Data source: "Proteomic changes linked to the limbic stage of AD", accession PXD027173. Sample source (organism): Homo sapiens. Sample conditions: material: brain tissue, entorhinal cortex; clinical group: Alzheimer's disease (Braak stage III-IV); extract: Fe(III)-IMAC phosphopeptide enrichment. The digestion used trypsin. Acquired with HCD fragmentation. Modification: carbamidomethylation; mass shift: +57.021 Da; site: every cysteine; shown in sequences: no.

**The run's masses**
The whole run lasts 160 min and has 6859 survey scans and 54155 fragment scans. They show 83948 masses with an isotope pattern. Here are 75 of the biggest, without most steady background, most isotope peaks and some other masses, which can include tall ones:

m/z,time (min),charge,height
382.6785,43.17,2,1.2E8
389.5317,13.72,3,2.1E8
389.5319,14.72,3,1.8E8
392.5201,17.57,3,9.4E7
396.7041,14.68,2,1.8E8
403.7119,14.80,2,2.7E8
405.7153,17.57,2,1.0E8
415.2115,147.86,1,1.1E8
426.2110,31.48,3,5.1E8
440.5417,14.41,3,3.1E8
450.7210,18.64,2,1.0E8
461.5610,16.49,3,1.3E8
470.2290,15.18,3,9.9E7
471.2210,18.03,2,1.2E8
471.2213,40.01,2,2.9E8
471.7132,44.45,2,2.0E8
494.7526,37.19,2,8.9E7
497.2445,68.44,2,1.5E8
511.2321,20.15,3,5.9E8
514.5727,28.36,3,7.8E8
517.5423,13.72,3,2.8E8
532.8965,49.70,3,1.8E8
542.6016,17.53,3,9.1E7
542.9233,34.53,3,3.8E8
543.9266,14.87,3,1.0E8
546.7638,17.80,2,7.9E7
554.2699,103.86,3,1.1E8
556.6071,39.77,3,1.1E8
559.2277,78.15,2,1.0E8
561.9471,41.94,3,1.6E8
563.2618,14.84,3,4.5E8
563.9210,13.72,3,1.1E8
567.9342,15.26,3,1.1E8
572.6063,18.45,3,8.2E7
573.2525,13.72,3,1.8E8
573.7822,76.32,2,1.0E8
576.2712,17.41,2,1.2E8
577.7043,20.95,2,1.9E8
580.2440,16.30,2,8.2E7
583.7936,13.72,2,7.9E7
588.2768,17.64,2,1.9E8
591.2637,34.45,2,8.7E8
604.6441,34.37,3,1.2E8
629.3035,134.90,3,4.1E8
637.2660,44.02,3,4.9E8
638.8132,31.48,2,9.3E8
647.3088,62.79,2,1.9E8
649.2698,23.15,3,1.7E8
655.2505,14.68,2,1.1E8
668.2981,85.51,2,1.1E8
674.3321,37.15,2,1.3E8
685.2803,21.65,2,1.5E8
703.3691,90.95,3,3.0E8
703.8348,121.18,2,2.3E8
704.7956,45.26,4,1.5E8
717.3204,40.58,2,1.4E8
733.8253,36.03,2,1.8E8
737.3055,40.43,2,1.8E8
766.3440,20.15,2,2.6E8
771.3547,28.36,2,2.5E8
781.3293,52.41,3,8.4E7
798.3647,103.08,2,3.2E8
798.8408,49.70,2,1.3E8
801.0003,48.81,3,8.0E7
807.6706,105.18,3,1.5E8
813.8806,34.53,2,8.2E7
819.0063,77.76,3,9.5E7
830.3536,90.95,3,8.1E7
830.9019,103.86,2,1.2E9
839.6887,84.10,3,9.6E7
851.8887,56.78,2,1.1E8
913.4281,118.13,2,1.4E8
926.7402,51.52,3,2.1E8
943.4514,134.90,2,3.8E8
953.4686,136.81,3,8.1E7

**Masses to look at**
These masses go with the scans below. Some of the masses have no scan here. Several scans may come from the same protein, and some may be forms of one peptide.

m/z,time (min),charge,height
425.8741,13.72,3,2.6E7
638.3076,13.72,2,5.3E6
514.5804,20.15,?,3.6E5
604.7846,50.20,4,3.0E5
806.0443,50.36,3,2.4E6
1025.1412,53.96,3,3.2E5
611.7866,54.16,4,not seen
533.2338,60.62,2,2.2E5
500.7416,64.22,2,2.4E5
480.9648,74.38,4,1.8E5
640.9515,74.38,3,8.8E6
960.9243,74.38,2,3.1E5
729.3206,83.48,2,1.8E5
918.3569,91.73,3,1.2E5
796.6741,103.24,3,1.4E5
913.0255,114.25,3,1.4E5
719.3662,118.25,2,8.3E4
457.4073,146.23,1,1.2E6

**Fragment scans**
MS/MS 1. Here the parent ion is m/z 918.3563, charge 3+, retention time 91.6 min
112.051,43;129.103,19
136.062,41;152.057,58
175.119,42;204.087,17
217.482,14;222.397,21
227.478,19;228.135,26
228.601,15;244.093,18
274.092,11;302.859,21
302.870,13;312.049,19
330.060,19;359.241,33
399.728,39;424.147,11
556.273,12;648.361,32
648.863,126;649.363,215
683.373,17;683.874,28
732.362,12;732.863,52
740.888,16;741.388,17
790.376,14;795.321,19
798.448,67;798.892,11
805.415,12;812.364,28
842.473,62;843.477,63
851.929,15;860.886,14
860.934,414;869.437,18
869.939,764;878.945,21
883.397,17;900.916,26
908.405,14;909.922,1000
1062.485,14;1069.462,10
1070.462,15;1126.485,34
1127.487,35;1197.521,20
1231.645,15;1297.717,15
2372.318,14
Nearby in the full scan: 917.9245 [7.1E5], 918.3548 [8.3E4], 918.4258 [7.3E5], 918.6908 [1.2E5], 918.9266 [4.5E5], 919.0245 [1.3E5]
Peptide call: VQEAQDSDSDS[+79.9663]EGGAAGGEADM[+15.9949]DFLR
Reliability: 35%
Other candidates: VQEAQDS[+79.9663]DSDSEGGAAGGEADM[+15.9949]DFLR - 30%; VQEAQDSDS[+79.9663]DSEGGAAGGEADM[+15.9949]DFLR - 25%
Fragment ions, taking the likeliest candidate:
- 175.119: y1
- 228.135: b2
- 556.273: b5
- 812.364: y6
- 883.397: y7
- 1062.485: y10-CH4SO
- 1069.462: y9
- 1126.485: y10
- 1127.487: y10 isotope
- 1197.521: y11

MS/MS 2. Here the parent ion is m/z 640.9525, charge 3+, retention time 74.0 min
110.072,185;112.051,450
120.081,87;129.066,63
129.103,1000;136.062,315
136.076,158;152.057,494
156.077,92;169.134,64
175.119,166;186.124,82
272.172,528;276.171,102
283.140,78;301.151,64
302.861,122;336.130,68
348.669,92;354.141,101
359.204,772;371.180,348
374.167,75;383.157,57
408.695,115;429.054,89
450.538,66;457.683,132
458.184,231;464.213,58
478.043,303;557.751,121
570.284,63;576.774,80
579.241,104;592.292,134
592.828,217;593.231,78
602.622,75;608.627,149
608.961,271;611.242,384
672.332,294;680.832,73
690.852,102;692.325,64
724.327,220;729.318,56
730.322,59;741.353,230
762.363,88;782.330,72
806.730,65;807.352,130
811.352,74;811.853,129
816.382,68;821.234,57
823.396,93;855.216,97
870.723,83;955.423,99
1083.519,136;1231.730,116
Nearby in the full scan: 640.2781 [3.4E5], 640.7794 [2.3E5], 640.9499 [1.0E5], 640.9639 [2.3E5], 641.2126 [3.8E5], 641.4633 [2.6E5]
Peptide call: DGKYDLDFKS[+79.9663]PTDPSR
Reliability: 99%
Fragment ions:
- 120.081: immonium F
- 136.076: immonium Y
- 175.119: y1
- 283.140: b3-H2O
- 301.151: b3
- 359.204: y3
- 371.180: y7-H3PO4^2+
- 464.213: b4
- 557.751: y9^2+
- 579.241: b5
- 672.332: y6
- 692.325: b6
- 729.318: y12^2+
- 741.353: y7-H3PO4
- 807.352: b7

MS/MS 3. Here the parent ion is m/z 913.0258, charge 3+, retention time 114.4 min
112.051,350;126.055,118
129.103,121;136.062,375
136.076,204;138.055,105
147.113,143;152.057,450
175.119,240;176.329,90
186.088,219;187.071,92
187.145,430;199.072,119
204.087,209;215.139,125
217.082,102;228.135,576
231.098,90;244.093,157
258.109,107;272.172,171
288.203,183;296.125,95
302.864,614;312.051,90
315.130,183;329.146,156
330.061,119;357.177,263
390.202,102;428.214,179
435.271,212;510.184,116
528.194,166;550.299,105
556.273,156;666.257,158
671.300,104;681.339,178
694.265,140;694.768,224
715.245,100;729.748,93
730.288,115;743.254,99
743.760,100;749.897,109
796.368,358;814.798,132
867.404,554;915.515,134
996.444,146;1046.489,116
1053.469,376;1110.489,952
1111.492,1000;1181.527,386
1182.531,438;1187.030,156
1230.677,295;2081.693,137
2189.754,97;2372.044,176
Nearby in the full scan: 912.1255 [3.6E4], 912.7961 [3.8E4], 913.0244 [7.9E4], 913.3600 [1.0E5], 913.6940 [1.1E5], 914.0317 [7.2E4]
Peptide call: VQEAQDSDSDS[+79.9663]EGGAAGGEADMDFLR
Reliability: 50%
Other candidates: VQEAQDSDS[+79.9663]DSEGGAAGGEADMDFLR - 30%; VQEAQDS[+79.9663]DSDSEGGAAGGEADMDFLR - 20%
Fragment ions, taking the likeliest candidate:
- 175.119: y1
- 186.088: internal GGA
- 228.135: b2
- 244.093: internal EGG
- 258.109: internal GEA
- 288.203: y2
- 315.130: internal AQD
- 329.146: internal QEA
- 357.177: b3
- 428.214: b4
- 435.271: y3
- 550.299: y4
- 556.273: b5
- 671.300: b6
- 681.339: y5
- 796.368: y6
- 867.404: y7
- 996.444: y8
- 1053.469: y9
- 1110.489: y10
- 1111.492: y10 isotope
- 1181.527: y11
- 1182.531: y11 isotope

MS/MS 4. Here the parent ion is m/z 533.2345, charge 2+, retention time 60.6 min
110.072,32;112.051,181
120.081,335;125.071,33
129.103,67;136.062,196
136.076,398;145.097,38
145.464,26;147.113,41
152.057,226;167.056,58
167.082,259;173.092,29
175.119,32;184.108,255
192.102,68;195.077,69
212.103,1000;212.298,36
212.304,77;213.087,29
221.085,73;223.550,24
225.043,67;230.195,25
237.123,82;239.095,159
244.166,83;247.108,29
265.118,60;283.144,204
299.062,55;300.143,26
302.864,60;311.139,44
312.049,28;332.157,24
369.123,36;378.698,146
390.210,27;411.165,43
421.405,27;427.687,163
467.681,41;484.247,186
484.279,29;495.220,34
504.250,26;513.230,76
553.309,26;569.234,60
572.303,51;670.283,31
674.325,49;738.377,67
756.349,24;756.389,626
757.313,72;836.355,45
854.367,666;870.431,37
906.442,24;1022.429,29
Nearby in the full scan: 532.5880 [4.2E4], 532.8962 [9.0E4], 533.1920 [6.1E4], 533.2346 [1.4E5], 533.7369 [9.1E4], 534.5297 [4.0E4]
Peptide call: PNPSTSAS[+79.9663]PK
Reliability: 95%
Fragment ions:
- 129.103: y1-H2O
- 147.113: y1
- 184.108: a2
- 195.077: b2-NH3
- 212.103: b2
- 244.166: y2
- 378.698: y8-H3PO4^2+
- 411.165: y3
- 427.687: y8^2+
- 484.247: precursor-H3PO4^2+
- 569.234: y5
- 572.303: y6-H3PO4
- 670.283: y6
- 756.389: y8-H3PO4
- 757.313: y7
- 836.355: y8-H2O
- 854.367: y8
- 870.431: y9-H3PO4

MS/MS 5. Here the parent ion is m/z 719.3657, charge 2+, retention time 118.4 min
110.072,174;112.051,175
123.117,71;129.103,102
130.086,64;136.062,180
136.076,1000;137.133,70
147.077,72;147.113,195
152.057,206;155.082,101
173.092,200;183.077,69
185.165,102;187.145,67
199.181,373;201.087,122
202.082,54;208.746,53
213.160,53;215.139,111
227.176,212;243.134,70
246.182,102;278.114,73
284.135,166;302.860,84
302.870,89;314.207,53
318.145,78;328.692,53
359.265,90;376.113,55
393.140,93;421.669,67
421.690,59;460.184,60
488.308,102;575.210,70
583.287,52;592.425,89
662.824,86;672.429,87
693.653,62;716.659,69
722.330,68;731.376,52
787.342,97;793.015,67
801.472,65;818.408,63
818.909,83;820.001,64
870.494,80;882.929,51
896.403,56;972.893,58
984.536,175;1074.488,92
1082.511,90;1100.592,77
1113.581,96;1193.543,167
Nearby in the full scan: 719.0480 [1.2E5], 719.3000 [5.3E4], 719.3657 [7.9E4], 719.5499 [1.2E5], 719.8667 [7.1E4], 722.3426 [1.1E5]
Peptide call: ILENS[+79.9663]EALELVK
Reliability: 99%
Fragment ions:
- 129.103: y1-H2O
- 130.086: y1-NH3
- 147.113: y1
- 199.181: a2
- 227.176: b2
- 246.182: y2
- 359.265: y3
- 488.308: y4
- 662.824: y11^2+
- 672.429: y6
- 801.472: y7
- 870.494: y8-H3PO4
- 984.536: y9-H3PO4
- 1082.511: y9
- 1113.581: y10-H3PO4
- 1193.543: y10-H2O

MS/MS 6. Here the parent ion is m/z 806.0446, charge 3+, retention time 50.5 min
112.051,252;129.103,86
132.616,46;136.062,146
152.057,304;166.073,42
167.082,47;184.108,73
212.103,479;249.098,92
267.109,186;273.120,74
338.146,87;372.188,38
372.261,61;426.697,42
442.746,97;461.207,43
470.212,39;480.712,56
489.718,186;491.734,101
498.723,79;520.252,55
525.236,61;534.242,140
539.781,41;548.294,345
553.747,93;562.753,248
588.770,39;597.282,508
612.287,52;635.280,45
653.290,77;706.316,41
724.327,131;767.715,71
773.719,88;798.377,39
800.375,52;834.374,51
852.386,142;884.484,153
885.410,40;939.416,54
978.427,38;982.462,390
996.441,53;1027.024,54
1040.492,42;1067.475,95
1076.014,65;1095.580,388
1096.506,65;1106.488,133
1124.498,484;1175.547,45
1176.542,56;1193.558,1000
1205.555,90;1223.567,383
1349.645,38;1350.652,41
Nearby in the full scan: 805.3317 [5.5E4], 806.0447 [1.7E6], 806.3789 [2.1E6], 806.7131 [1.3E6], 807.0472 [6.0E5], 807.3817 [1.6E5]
Peptide call: EHASIDAQSGAGVPNPSTSAS[+79.9663]PKK
Reliability: 75%
Other candidates: EHASIDAQSGAGVPNPSTS[+79.9663]ASPKK - 15%; EHASIDAQSGAGVPNPST[+79.9663]SASPKK - 5%
Fragment ions, taking the likeliest candidate:
- 129.103: y1-H2O
- 184.108: internal PN-CO
- 212.103: internal PN
- 249.098: b2-H2O
- 267.109: b2
- 273.120: internal QSG
- 338.146: b3
- 372.261: y3
- 426.697: b8^2+
- 442.746: y9-H3PO4^2+
- 461.207: b9-H2O^2+
- 470.212: b9^2+
- 489.718: b10-H2O^2+
- 491.734: y9^2+
- 498.723: b10^2+
- 520.252: b5-H2O
- 525.236: b11-H2O^2+
- 534.242: b11^2+
- 548.294: y11-H3PO4^2+
- 553.747: b12-H2O^2+
- 562.753: b12^2+
- 588.770: y11-NH3^2+
- 597.282: y11^2+
- 612.287: b13^2+
- 635.280: b6-H2O
- 653.290: b6
- 706.316: b7-H2O
- 724.327: b7
- 798.377: y7
- 800.375: precursor-NH3^3+
- 834.374: b8-H2O
- 852.386: b8
- 884.484: y9-H3PO4
- 885.410: y8
- 939.416: b9
- 978.427: b10-H2O
- 982.462: y9
- 996.441: b10
- 1067.475: b11
- 1095.580: y11-H3PO4
- 1096.506: y10
- 1106.488: b12-H2O
- 1124.498: b12
- 1175.547: y11-H2O
- 1176.542: y11-NH3
- 1193.558: y11
- 1205.555: b13-H2O
- 1223.567: b13
- 1349.645: y13
- 1350.652: y13 isotope

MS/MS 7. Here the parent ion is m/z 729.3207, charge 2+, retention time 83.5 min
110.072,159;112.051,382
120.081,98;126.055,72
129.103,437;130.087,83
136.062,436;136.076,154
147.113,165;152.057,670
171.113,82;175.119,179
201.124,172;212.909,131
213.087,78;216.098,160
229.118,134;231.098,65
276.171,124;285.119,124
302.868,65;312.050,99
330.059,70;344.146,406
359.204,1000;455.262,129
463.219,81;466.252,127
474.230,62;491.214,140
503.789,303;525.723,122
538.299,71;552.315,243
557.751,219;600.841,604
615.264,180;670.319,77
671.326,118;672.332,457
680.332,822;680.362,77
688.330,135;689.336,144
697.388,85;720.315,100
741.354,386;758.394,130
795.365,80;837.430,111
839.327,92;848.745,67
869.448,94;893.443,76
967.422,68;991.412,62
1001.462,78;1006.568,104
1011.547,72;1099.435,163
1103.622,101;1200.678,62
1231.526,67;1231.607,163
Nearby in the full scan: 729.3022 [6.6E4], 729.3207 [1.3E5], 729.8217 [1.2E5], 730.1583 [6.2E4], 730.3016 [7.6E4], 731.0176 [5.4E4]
Against scan 2, this peptide measures about 463.21 Da lighter. Shared peaks include scan 2's y1, y3, y6 and y9^2+. Shifted by that mass: scan 2's b6 to 229.118 (b2 here), b7 to 344.146 (b3 here).
Peptide call: DLDFKS[+79.9663]PTDPSR
Reliability: 99%
Fragment ions:
- 120.081: immonium F
- 175.119: y1
- 201.124: a2
- 213.087: internal DP
- 229.118: b2
- 276.171: internal FK
- 344.146: b3
- 359.204: y3
- 463.219: a4
- 474.230: y4
- 491.214: b4
- 557.751: y9^2+
- 615.264: y10^2+
- 672.332: y6
- 680.332: precursor-H3PO4^2+
- 688.330: b6-H3PO4
- 720.315: precursor-H2O^2+
- 741.354: y7-H3PO4
- 839.327: y7
- 869.448: y8-H3PO4
- 967.422: y8
- 1001.462: b9-H3PO4
- 1099.435: b9

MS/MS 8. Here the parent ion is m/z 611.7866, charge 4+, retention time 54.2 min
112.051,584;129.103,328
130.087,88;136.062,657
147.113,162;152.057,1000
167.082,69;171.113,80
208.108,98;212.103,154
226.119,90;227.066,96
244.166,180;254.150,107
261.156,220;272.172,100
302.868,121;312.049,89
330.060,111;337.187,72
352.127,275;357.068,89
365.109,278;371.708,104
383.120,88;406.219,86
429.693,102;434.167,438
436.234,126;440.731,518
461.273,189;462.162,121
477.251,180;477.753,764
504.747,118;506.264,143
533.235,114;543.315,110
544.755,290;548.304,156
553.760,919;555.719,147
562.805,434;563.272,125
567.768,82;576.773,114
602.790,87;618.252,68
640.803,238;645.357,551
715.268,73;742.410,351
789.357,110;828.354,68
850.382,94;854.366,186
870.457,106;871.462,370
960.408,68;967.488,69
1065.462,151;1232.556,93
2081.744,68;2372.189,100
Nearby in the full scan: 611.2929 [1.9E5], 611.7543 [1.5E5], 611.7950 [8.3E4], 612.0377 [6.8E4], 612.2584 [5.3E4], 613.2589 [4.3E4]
Compared with scan 4, this peptide measures about 1378.66 Da heavier. Shared peaks include scan 4's y1, y2 and y8.
Peptide call: REHASIDAQSGAGVPNPSTSAS[+79.9663]PK
Reliability: 50%
Other candidates: REHASIDAQSGAGVPNPSTS[+79.9663]ASPK - 15%; REHASIDAQSGAGVPNPS[+79.9663]TSASPK - 10%; REHASIDAQSGAGVPNPST[+79.9663]SASPK - 10%
Fragment ions, taking the likeliest candidate:
- 129.103: y1-H2O
- 130.087: y1-NH3
- 147.113: y1
- 244.166: y2
- 504.747: b9^2+
- 533.235: y10^2+
- 563.272: b17^3+
- 567.768: b11-H2O^2+
- 576.773: b11^2+
- 640.803: b13^2+
- 854.366: y8
- 967.488: y10-H3PO4
- 1065.462: y10

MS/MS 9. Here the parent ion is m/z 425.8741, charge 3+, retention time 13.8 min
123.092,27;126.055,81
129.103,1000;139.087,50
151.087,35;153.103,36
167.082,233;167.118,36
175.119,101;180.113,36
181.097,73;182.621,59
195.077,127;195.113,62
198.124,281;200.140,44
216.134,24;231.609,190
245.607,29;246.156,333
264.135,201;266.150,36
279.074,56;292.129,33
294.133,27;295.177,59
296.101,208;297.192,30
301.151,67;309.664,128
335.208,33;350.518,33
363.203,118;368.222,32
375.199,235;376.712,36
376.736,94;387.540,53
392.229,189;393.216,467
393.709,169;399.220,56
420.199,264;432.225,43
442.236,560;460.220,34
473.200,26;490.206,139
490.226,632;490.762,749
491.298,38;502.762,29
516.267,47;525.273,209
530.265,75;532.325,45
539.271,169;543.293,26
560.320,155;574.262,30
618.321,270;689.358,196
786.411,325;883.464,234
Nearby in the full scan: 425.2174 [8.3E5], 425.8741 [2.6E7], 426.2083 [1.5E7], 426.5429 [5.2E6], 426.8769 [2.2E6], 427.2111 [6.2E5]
Peptide call: KS[+79.9663]PPPAKDEAR
Reliability: 99%
Fragment ions:
- 167.118: internal PP-CO
- 175.119: y1
- 195.113: internal PP
- 198.124: b2-H3PO4
- 200.140: internal AK
- 245.607: b4^2+
- 246.156: y2
- 266.150: internal PPA
- 279.074: b2-NH3
- 294.133: b5^2+
- 295.177: b3-H3PO4
- 296.101: b2
- 297.192: internal PAK
- 301.151: y5-NH3^2+
- 309.664: y5^2+
- 363.203: internal PPPA
- 375.199: y3
- 392.229: b4-H3PO4
- 393.216: precursor-H3PO4^3+
- 393.709: y7^2+
- 420.199: precursor-NH3^3+
- 442.236: y8^2+
- 473.200: y4-NH3
- 490.206: b4
- 490.226: y4
- 490.762: y9^2+
- 491.298: internal PPPAK
- 525.273: y10-H3PO4^2+
- 560.320: b6-H3PO4
- 574.262: y10^2+
- 618.321: y5
- 689.358: y6
- 786.411: y7
- 883.464: y8

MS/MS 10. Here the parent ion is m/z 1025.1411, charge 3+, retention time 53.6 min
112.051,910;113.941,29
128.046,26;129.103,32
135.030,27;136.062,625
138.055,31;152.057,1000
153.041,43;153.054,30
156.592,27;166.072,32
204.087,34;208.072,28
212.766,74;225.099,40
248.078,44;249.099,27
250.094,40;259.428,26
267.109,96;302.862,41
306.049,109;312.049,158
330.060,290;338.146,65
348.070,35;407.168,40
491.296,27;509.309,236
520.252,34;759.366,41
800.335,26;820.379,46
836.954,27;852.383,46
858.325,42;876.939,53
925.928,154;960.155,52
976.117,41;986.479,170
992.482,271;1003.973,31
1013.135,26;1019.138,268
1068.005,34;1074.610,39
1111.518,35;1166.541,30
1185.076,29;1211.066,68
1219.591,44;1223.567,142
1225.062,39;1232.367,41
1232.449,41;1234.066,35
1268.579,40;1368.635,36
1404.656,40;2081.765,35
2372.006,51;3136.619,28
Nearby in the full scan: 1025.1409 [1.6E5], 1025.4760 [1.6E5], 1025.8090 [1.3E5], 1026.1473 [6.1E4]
Peptide call: EHASIDAQSGAGVPNPSTSAS[+79.9663]PKKS[+79.9663]PPPAK
Reliability: 35%
Other candidates: EHASIDAQSGAGVPNPSTS[+79.9663]ASPKKS[+79.9663]PPPAK - 10%; EHASIDAQSGAGVPNPS[+79.9663]TSASPKKS[+79.9663]PPPAK - 10%; EHASIDAQSGAGVPNPS[+79.9663]TSAS[+79.9663]PKKSPPPAK - 10%; something unlisted - 35%
Fragment ions, taking the likeliest candidate:
- 129.103: y1-H2O
- 204.087: b4-H2O^2+
- 249.099: b2-H2O
- 267.109: b2
- 338.146: b3
- 407.168: b4-H2O
- 509.309: y5
- 520.252: b5-H2O
- 820.379: y15^2+
- 852.383: b8
- 876.939: y17-H3PO4^2+
- 925.928: y17^2+
- 992.482: precursor-H3PO4^3+
- 1003.973: y19^2+
- 1019.138: precursor-H2O^3+
- 1068.005: y21^2+
- 1111.518: y22^2+
- 1166.541: y23-H2O^2+
- 1211.066: y24^2+
- 1219.591: y25-H3PO4^2+
- 1223.567: b13
- 1234.066: b25-H3PO4^2+
- 1268.579: y25^2+
- 1368.635: y27^2+

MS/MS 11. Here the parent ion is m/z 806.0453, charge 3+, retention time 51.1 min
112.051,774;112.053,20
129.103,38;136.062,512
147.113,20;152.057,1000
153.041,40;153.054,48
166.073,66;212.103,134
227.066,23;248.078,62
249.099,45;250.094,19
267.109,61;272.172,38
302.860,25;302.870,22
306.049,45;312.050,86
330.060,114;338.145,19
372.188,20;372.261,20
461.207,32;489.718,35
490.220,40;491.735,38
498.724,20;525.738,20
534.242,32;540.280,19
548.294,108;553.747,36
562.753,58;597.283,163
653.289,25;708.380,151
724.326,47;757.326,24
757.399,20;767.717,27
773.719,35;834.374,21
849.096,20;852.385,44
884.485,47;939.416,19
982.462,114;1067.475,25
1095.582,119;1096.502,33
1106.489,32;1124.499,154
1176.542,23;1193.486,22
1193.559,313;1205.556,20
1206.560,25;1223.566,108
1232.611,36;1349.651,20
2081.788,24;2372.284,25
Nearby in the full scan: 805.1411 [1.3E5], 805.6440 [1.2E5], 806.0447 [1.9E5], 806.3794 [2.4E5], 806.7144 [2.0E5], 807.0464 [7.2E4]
Peptide call: EHASIDAQSGAGVPNPSTSAS[+79.9663]PKK
Reliability: 65%
Other candidates: EHASIDAQSGAGVPNPSTS[+79.9663]ASPKK - 15%; EHASIDAQSGAGVPNPS[+79.9663]TSASPKK - 10%; EHASIDAQSGAGVPNPST[+79.9663]SASPKK - 5%
Fragment ions, taking the likeliest candidate:
- 129.103: y1-H2O
- 147.113: y1
- 249.099: b2-H2O
- 267.109: b2
- 338.145: b3
- 372.261: y3
- 461.207: b9-H2O^2+
- 489.718: b10-H2O^2+
- 490.220: b10-H2O^2+ isotope
- 491.735: y9^2+
- 498.724: b10^2+
- 534.242: b11^2+
- 548.294: y11-H3PO4^2+
- 553.747: b12-H2O^2+
- 562.753: b12^2+
- 597.283: y11^2+
- 653.289: b6
- 724.326: b7
- 834.374: b8-H2O
- 852.385: b8
- 884.485: y9-H3PO4
- 939.416: b9
- 982.462: y9
- 1067.475: b11
- 1095.582: y11-H3PO4
- 1096.502: y10
- 1106.489: b12-H2O
- 1124.499: b12
- 1193.559: y11
- 1205.556: b13-H2O
- 1206.560: b13-H2O isotope
- 1223.566: b13
- 1349.651: y13

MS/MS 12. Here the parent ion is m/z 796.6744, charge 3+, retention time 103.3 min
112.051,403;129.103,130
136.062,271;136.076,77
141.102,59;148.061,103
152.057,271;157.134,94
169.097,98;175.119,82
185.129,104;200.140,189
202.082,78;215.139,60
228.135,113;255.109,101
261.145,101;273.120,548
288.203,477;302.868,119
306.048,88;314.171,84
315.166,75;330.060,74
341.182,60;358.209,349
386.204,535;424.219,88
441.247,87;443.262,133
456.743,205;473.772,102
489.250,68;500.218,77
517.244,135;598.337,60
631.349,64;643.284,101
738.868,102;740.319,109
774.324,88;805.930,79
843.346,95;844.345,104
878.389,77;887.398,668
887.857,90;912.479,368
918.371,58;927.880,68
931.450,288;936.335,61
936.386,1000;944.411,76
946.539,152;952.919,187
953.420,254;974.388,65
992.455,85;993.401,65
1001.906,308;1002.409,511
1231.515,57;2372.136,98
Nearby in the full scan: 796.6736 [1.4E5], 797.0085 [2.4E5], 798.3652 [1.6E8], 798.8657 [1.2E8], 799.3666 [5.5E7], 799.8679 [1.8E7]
Peptide call: ASNIMPSSSFHMS[+79.9663]PTSNEDLR
Reliability: 85%
Other candidates: something unlisted - 15%
Fragment ions:
- 175.119: y1
- 200.140: internal NI-CO
- 202.082: internal SN
- 228.135: internal NI
- 255.109: b3-H2O
- 273.120: b3
- 288.203: y2
- 315.166: internal SNI
- 358.209: a4
- 386.204: b4
- 489.250: a5
- 500.218: b5-NH3
- 517.244: b5
- 643.284: internal PSSSFH
- 844.345: y14^2+
- 887.398: y16-H3PO4^2+
- 887.857: y15^2+
- 927.880: y16-NH3^2+
- 931.450: y8
- 936.386: y16^2+
- 944.411: b18-H3PO4^2+
- 952.919: y17-H3PO4^2+
- 953.420: y17-H3PO4^2+ isotope
- 993.401: b18^2+
- 1001.906: y17^2+
- 1002.409: y17^2+ isotope

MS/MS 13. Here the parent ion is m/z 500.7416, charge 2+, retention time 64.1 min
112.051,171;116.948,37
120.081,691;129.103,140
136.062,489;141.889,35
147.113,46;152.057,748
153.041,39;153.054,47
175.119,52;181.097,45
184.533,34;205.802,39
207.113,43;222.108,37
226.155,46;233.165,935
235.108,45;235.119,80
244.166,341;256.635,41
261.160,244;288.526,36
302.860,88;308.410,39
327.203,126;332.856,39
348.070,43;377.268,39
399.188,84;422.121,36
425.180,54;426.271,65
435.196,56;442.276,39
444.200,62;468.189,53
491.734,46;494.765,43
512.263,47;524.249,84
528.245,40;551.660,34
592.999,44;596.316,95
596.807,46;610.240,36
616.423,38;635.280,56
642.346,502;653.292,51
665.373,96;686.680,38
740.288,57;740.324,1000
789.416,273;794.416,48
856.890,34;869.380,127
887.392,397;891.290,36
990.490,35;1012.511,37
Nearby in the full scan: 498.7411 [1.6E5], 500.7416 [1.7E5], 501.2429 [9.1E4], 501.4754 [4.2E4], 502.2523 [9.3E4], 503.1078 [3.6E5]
Peptide call: IFSEVT[+79.9663]PK
Reliability: 99%
Fragment ions:
- 120.081: immonium F
- 129.103: y1-H2O
- 147.113: y1
- 207.113: internal FS-CO
- 226.155: y2-H2O
- 233.165: a2
- 235.108: internal FS
- 244.166: y2
- 261.160: b2
- 327.203: y3-H3PO4
- 425.180: y3
- 426.271: y4-H3PO4
- 435.196: y7-H2O^2+
- 444.200: y7^2+
- 491.734: precursor-H2O^2+
- 524.249: y4
- 635.280: y5-H2O
- 642.346: y6-H3PO4
- 653.292: y5
- 740.324: y6
- 789.416: y7-H3PO4
- 869.380: y7-H2O
- 887.392: y7

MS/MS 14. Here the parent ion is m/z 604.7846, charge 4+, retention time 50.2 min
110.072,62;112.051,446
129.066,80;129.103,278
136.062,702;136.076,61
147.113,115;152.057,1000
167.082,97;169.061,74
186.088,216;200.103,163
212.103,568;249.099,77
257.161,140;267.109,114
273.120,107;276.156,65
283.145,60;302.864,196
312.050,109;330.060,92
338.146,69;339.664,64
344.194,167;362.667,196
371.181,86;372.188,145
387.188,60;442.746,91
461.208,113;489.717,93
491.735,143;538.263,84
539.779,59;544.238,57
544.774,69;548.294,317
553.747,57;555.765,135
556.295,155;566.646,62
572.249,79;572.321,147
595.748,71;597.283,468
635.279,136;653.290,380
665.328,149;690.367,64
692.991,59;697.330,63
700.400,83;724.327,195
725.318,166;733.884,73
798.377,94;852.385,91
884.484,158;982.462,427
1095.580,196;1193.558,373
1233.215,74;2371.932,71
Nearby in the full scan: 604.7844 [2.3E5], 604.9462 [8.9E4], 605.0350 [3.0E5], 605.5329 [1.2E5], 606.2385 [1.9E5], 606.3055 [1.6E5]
Peptide call: EHASIDAQSGAGVPNPSTSAS[+79.9663]PKK
Reliability: 80%
Other candidates: EHASIDAQSGAGVPNPSTS[+79.9663]ASPKK - 20%
Fragment ions, taking the likeliest candidate:
- 110.072: immonium H
- 129.066: internal GA
- 129.103: y1-H2O
- 147.113: y1
- 186.088: internal GAG
- 200.103: internal AQ
- 212.103: internal PN
- 249.099: b2-H2O
- 267.109: b2
- 273.120: internal QSG
- 338.146: b3
- 362.667: b7^2+
- 387.188: internal ASID
- 442.746: y9-H3PO4^2+
- 461.208: b9-H2O^2+
- 489.717: b10-H2O^2+
- 491.735: y9^2+
- 538.263: b5
- 548.294: y11-H3PO4^2+
- 553.747: b12-H2O^2+
- 597.283: y11^2+
- 635.279: b6-H2O
- 653.290: b6
- 690.367: y15-H3PO4^2+
- 697.330: y6
- 700.400: y7-H3PO4
- 724.327: b7
- 733.884: y16-H3PO4^2+
- 798.377: y7
- 852.385: b8
- 884.484: y9-H3PO4
- 982.462: y9
- 1095.580: y11-H3PO4
- 1193.558: y11

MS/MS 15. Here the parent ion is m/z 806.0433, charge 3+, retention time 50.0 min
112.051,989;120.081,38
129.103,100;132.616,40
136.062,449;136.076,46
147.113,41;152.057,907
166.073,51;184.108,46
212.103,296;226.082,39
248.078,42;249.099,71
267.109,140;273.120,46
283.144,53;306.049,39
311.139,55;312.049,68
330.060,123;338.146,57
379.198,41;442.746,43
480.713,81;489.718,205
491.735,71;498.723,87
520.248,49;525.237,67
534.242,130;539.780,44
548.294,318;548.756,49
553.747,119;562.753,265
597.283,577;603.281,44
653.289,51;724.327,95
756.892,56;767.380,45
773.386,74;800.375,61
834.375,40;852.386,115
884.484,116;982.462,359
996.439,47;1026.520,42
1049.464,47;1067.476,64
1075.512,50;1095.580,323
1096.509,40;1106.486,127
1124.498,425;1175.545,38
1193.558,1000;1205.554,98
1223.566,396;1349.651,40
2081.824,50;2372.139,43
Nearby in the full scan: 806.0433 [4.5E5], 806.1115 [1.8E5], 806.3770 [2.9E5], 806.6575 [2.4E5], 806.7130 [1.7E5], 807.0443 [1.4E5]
Peptide call: EHASIDAQSGAGVPNPSTSAS[+79.9663]PKK
Reliability: 60%
Other candidates: EHASIDAQSGAGVPNPSTS[+79.9663]ASPKK - 20%; EHASIDAQSGAGVPNPS[+79.9663]TSASPKK - 10%; EHASIDAQSGAGVPNPST[+79.9663]SASPKK - 10%
Fragment ions, taking the likeliest candidate:
- 129.103: y1-H2O
- 147.113: y1
- 184.108: internal PN-CO
- 212.103: internal PN
- 249.099: b2-H2O
- 267.109: b2
- 273.120: internal QSG
- 338.146: b3
- 442.746: y9-H3PO4^2+
- 489.718: b10-H2O^2+
- 491.735: y9^2+
- 498.723: b10^2+
- 520.248: b5-H2O
- 525.237: b11-H2O^2+
- 534.242: b11^2+
- 548.294: y11-H3PO4^2+
- 548.756: y10^2+
- 553.747: b12-H2O^2+
- 562.753: b12^2+
- 597.283: y11^2+
- 603.281: b13-H2O^2+
- 653.289: b6
- 724.327: b7
- 773.386: precursor-H3PO4^3+
- 800.375: precursor-NH3^3+
- 834.375: b8-H2O
- 852.386: b8
- 884.484: y9-H3PO4
- 982.462: y9
- 996.439: b10
- 1026.520: y22-H3PO4^2+
- 1049.464: b11-H2O
- 1067.476: b11
- 1075.512: y22^2+
- 1095.580: y11-H3PO4
- 1096.509: y10
- 1106.486: b12-H2O
- 1124.498: b12
- 1175.545: y11-H2O
- 1193.558: y11
- 1205.554: b13-H2O
- 1223.566: b13
- 1349.651: y13

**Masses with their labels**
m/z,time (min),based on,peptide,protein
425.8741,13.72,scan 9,KS[+79.9663]PPPAKDEAR,SIRT2
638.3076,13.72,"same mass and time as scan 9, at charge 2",KS[+79.9663]PPPAKDEAR,SIRT2
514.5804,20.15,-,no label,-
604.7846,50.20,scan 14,EHASIDAQSGAGVPNPSTSAS[+79.9663]PKK (site uncertain),SIRT2
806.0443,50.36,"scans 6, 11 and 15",EHASIDAQSGAGVPNPSTSAS[+79.9663]PKK (site uncertain),SIRT2
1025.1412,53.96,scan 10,EHASIDAQSGAGVPNPSTSAS[+79.9663]PKKS[+79.9663]PPPAK (only a guess),"SIRT2, if the peptide is right"
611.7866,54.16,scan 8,REHASIDAQSGAGVPNPSTSAS[+79.9663]PK (site uncertain),SIRT2
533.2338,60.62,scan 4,PNPSTSAS[+79.9663]PK,SIRT2
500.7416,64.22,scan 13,IFSEVT[+79.9663]PK,SIRT2
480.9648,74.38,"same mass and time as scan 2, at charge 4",DGKYDLDFKS[+79.9663]PTDPSR,ENO2
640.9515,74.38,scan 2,DGKYDLDFKS[+79.9663]PTDPSR,ENO2
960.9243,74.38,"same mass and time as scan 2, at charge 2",DGKYDLDFKS[+79.9663]PTDPSR,ENO2
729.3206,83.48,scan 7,DLDFKS[+79.9663]PTDPSR,ENO2
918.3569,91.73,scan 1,VQEAQDSDSDS[+79.9663]EGGAAGGEADM[+15.9949]DFLR (site uncertain),SIRT2
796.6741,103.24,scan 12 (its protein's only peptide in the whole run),ASNIMPSSSFHMS[+79.9663]PTSNEDLR,RAB11FIP2 (rests on one peptide)
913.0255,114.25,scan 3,VQEAQDSDSDS[+79.9663]EGGAAGGEADMDFLR (site uncertain),SIRT2
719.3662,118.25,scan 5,ILENS[+79.9663]EALELVK,ENO2
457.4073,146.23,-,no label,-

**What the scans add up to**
- Scans 1, 3, 4, 6, 8, 9, 11, 13, 14 and 15: 6 peptides of NAD-dependent protein deacetylase sirtuin-2 (SIRT2, Q8IXJ6). These scans cover residues 17-42, 213-220 and 347-381 of its 389 residues. Scan 10 may belong here too.
- Scans 2, 5 and 7: 3 peptides of Gamma-enolase (ENO2, P09104). These scans cover residues 217-228 and 254-269 of its 434 residues.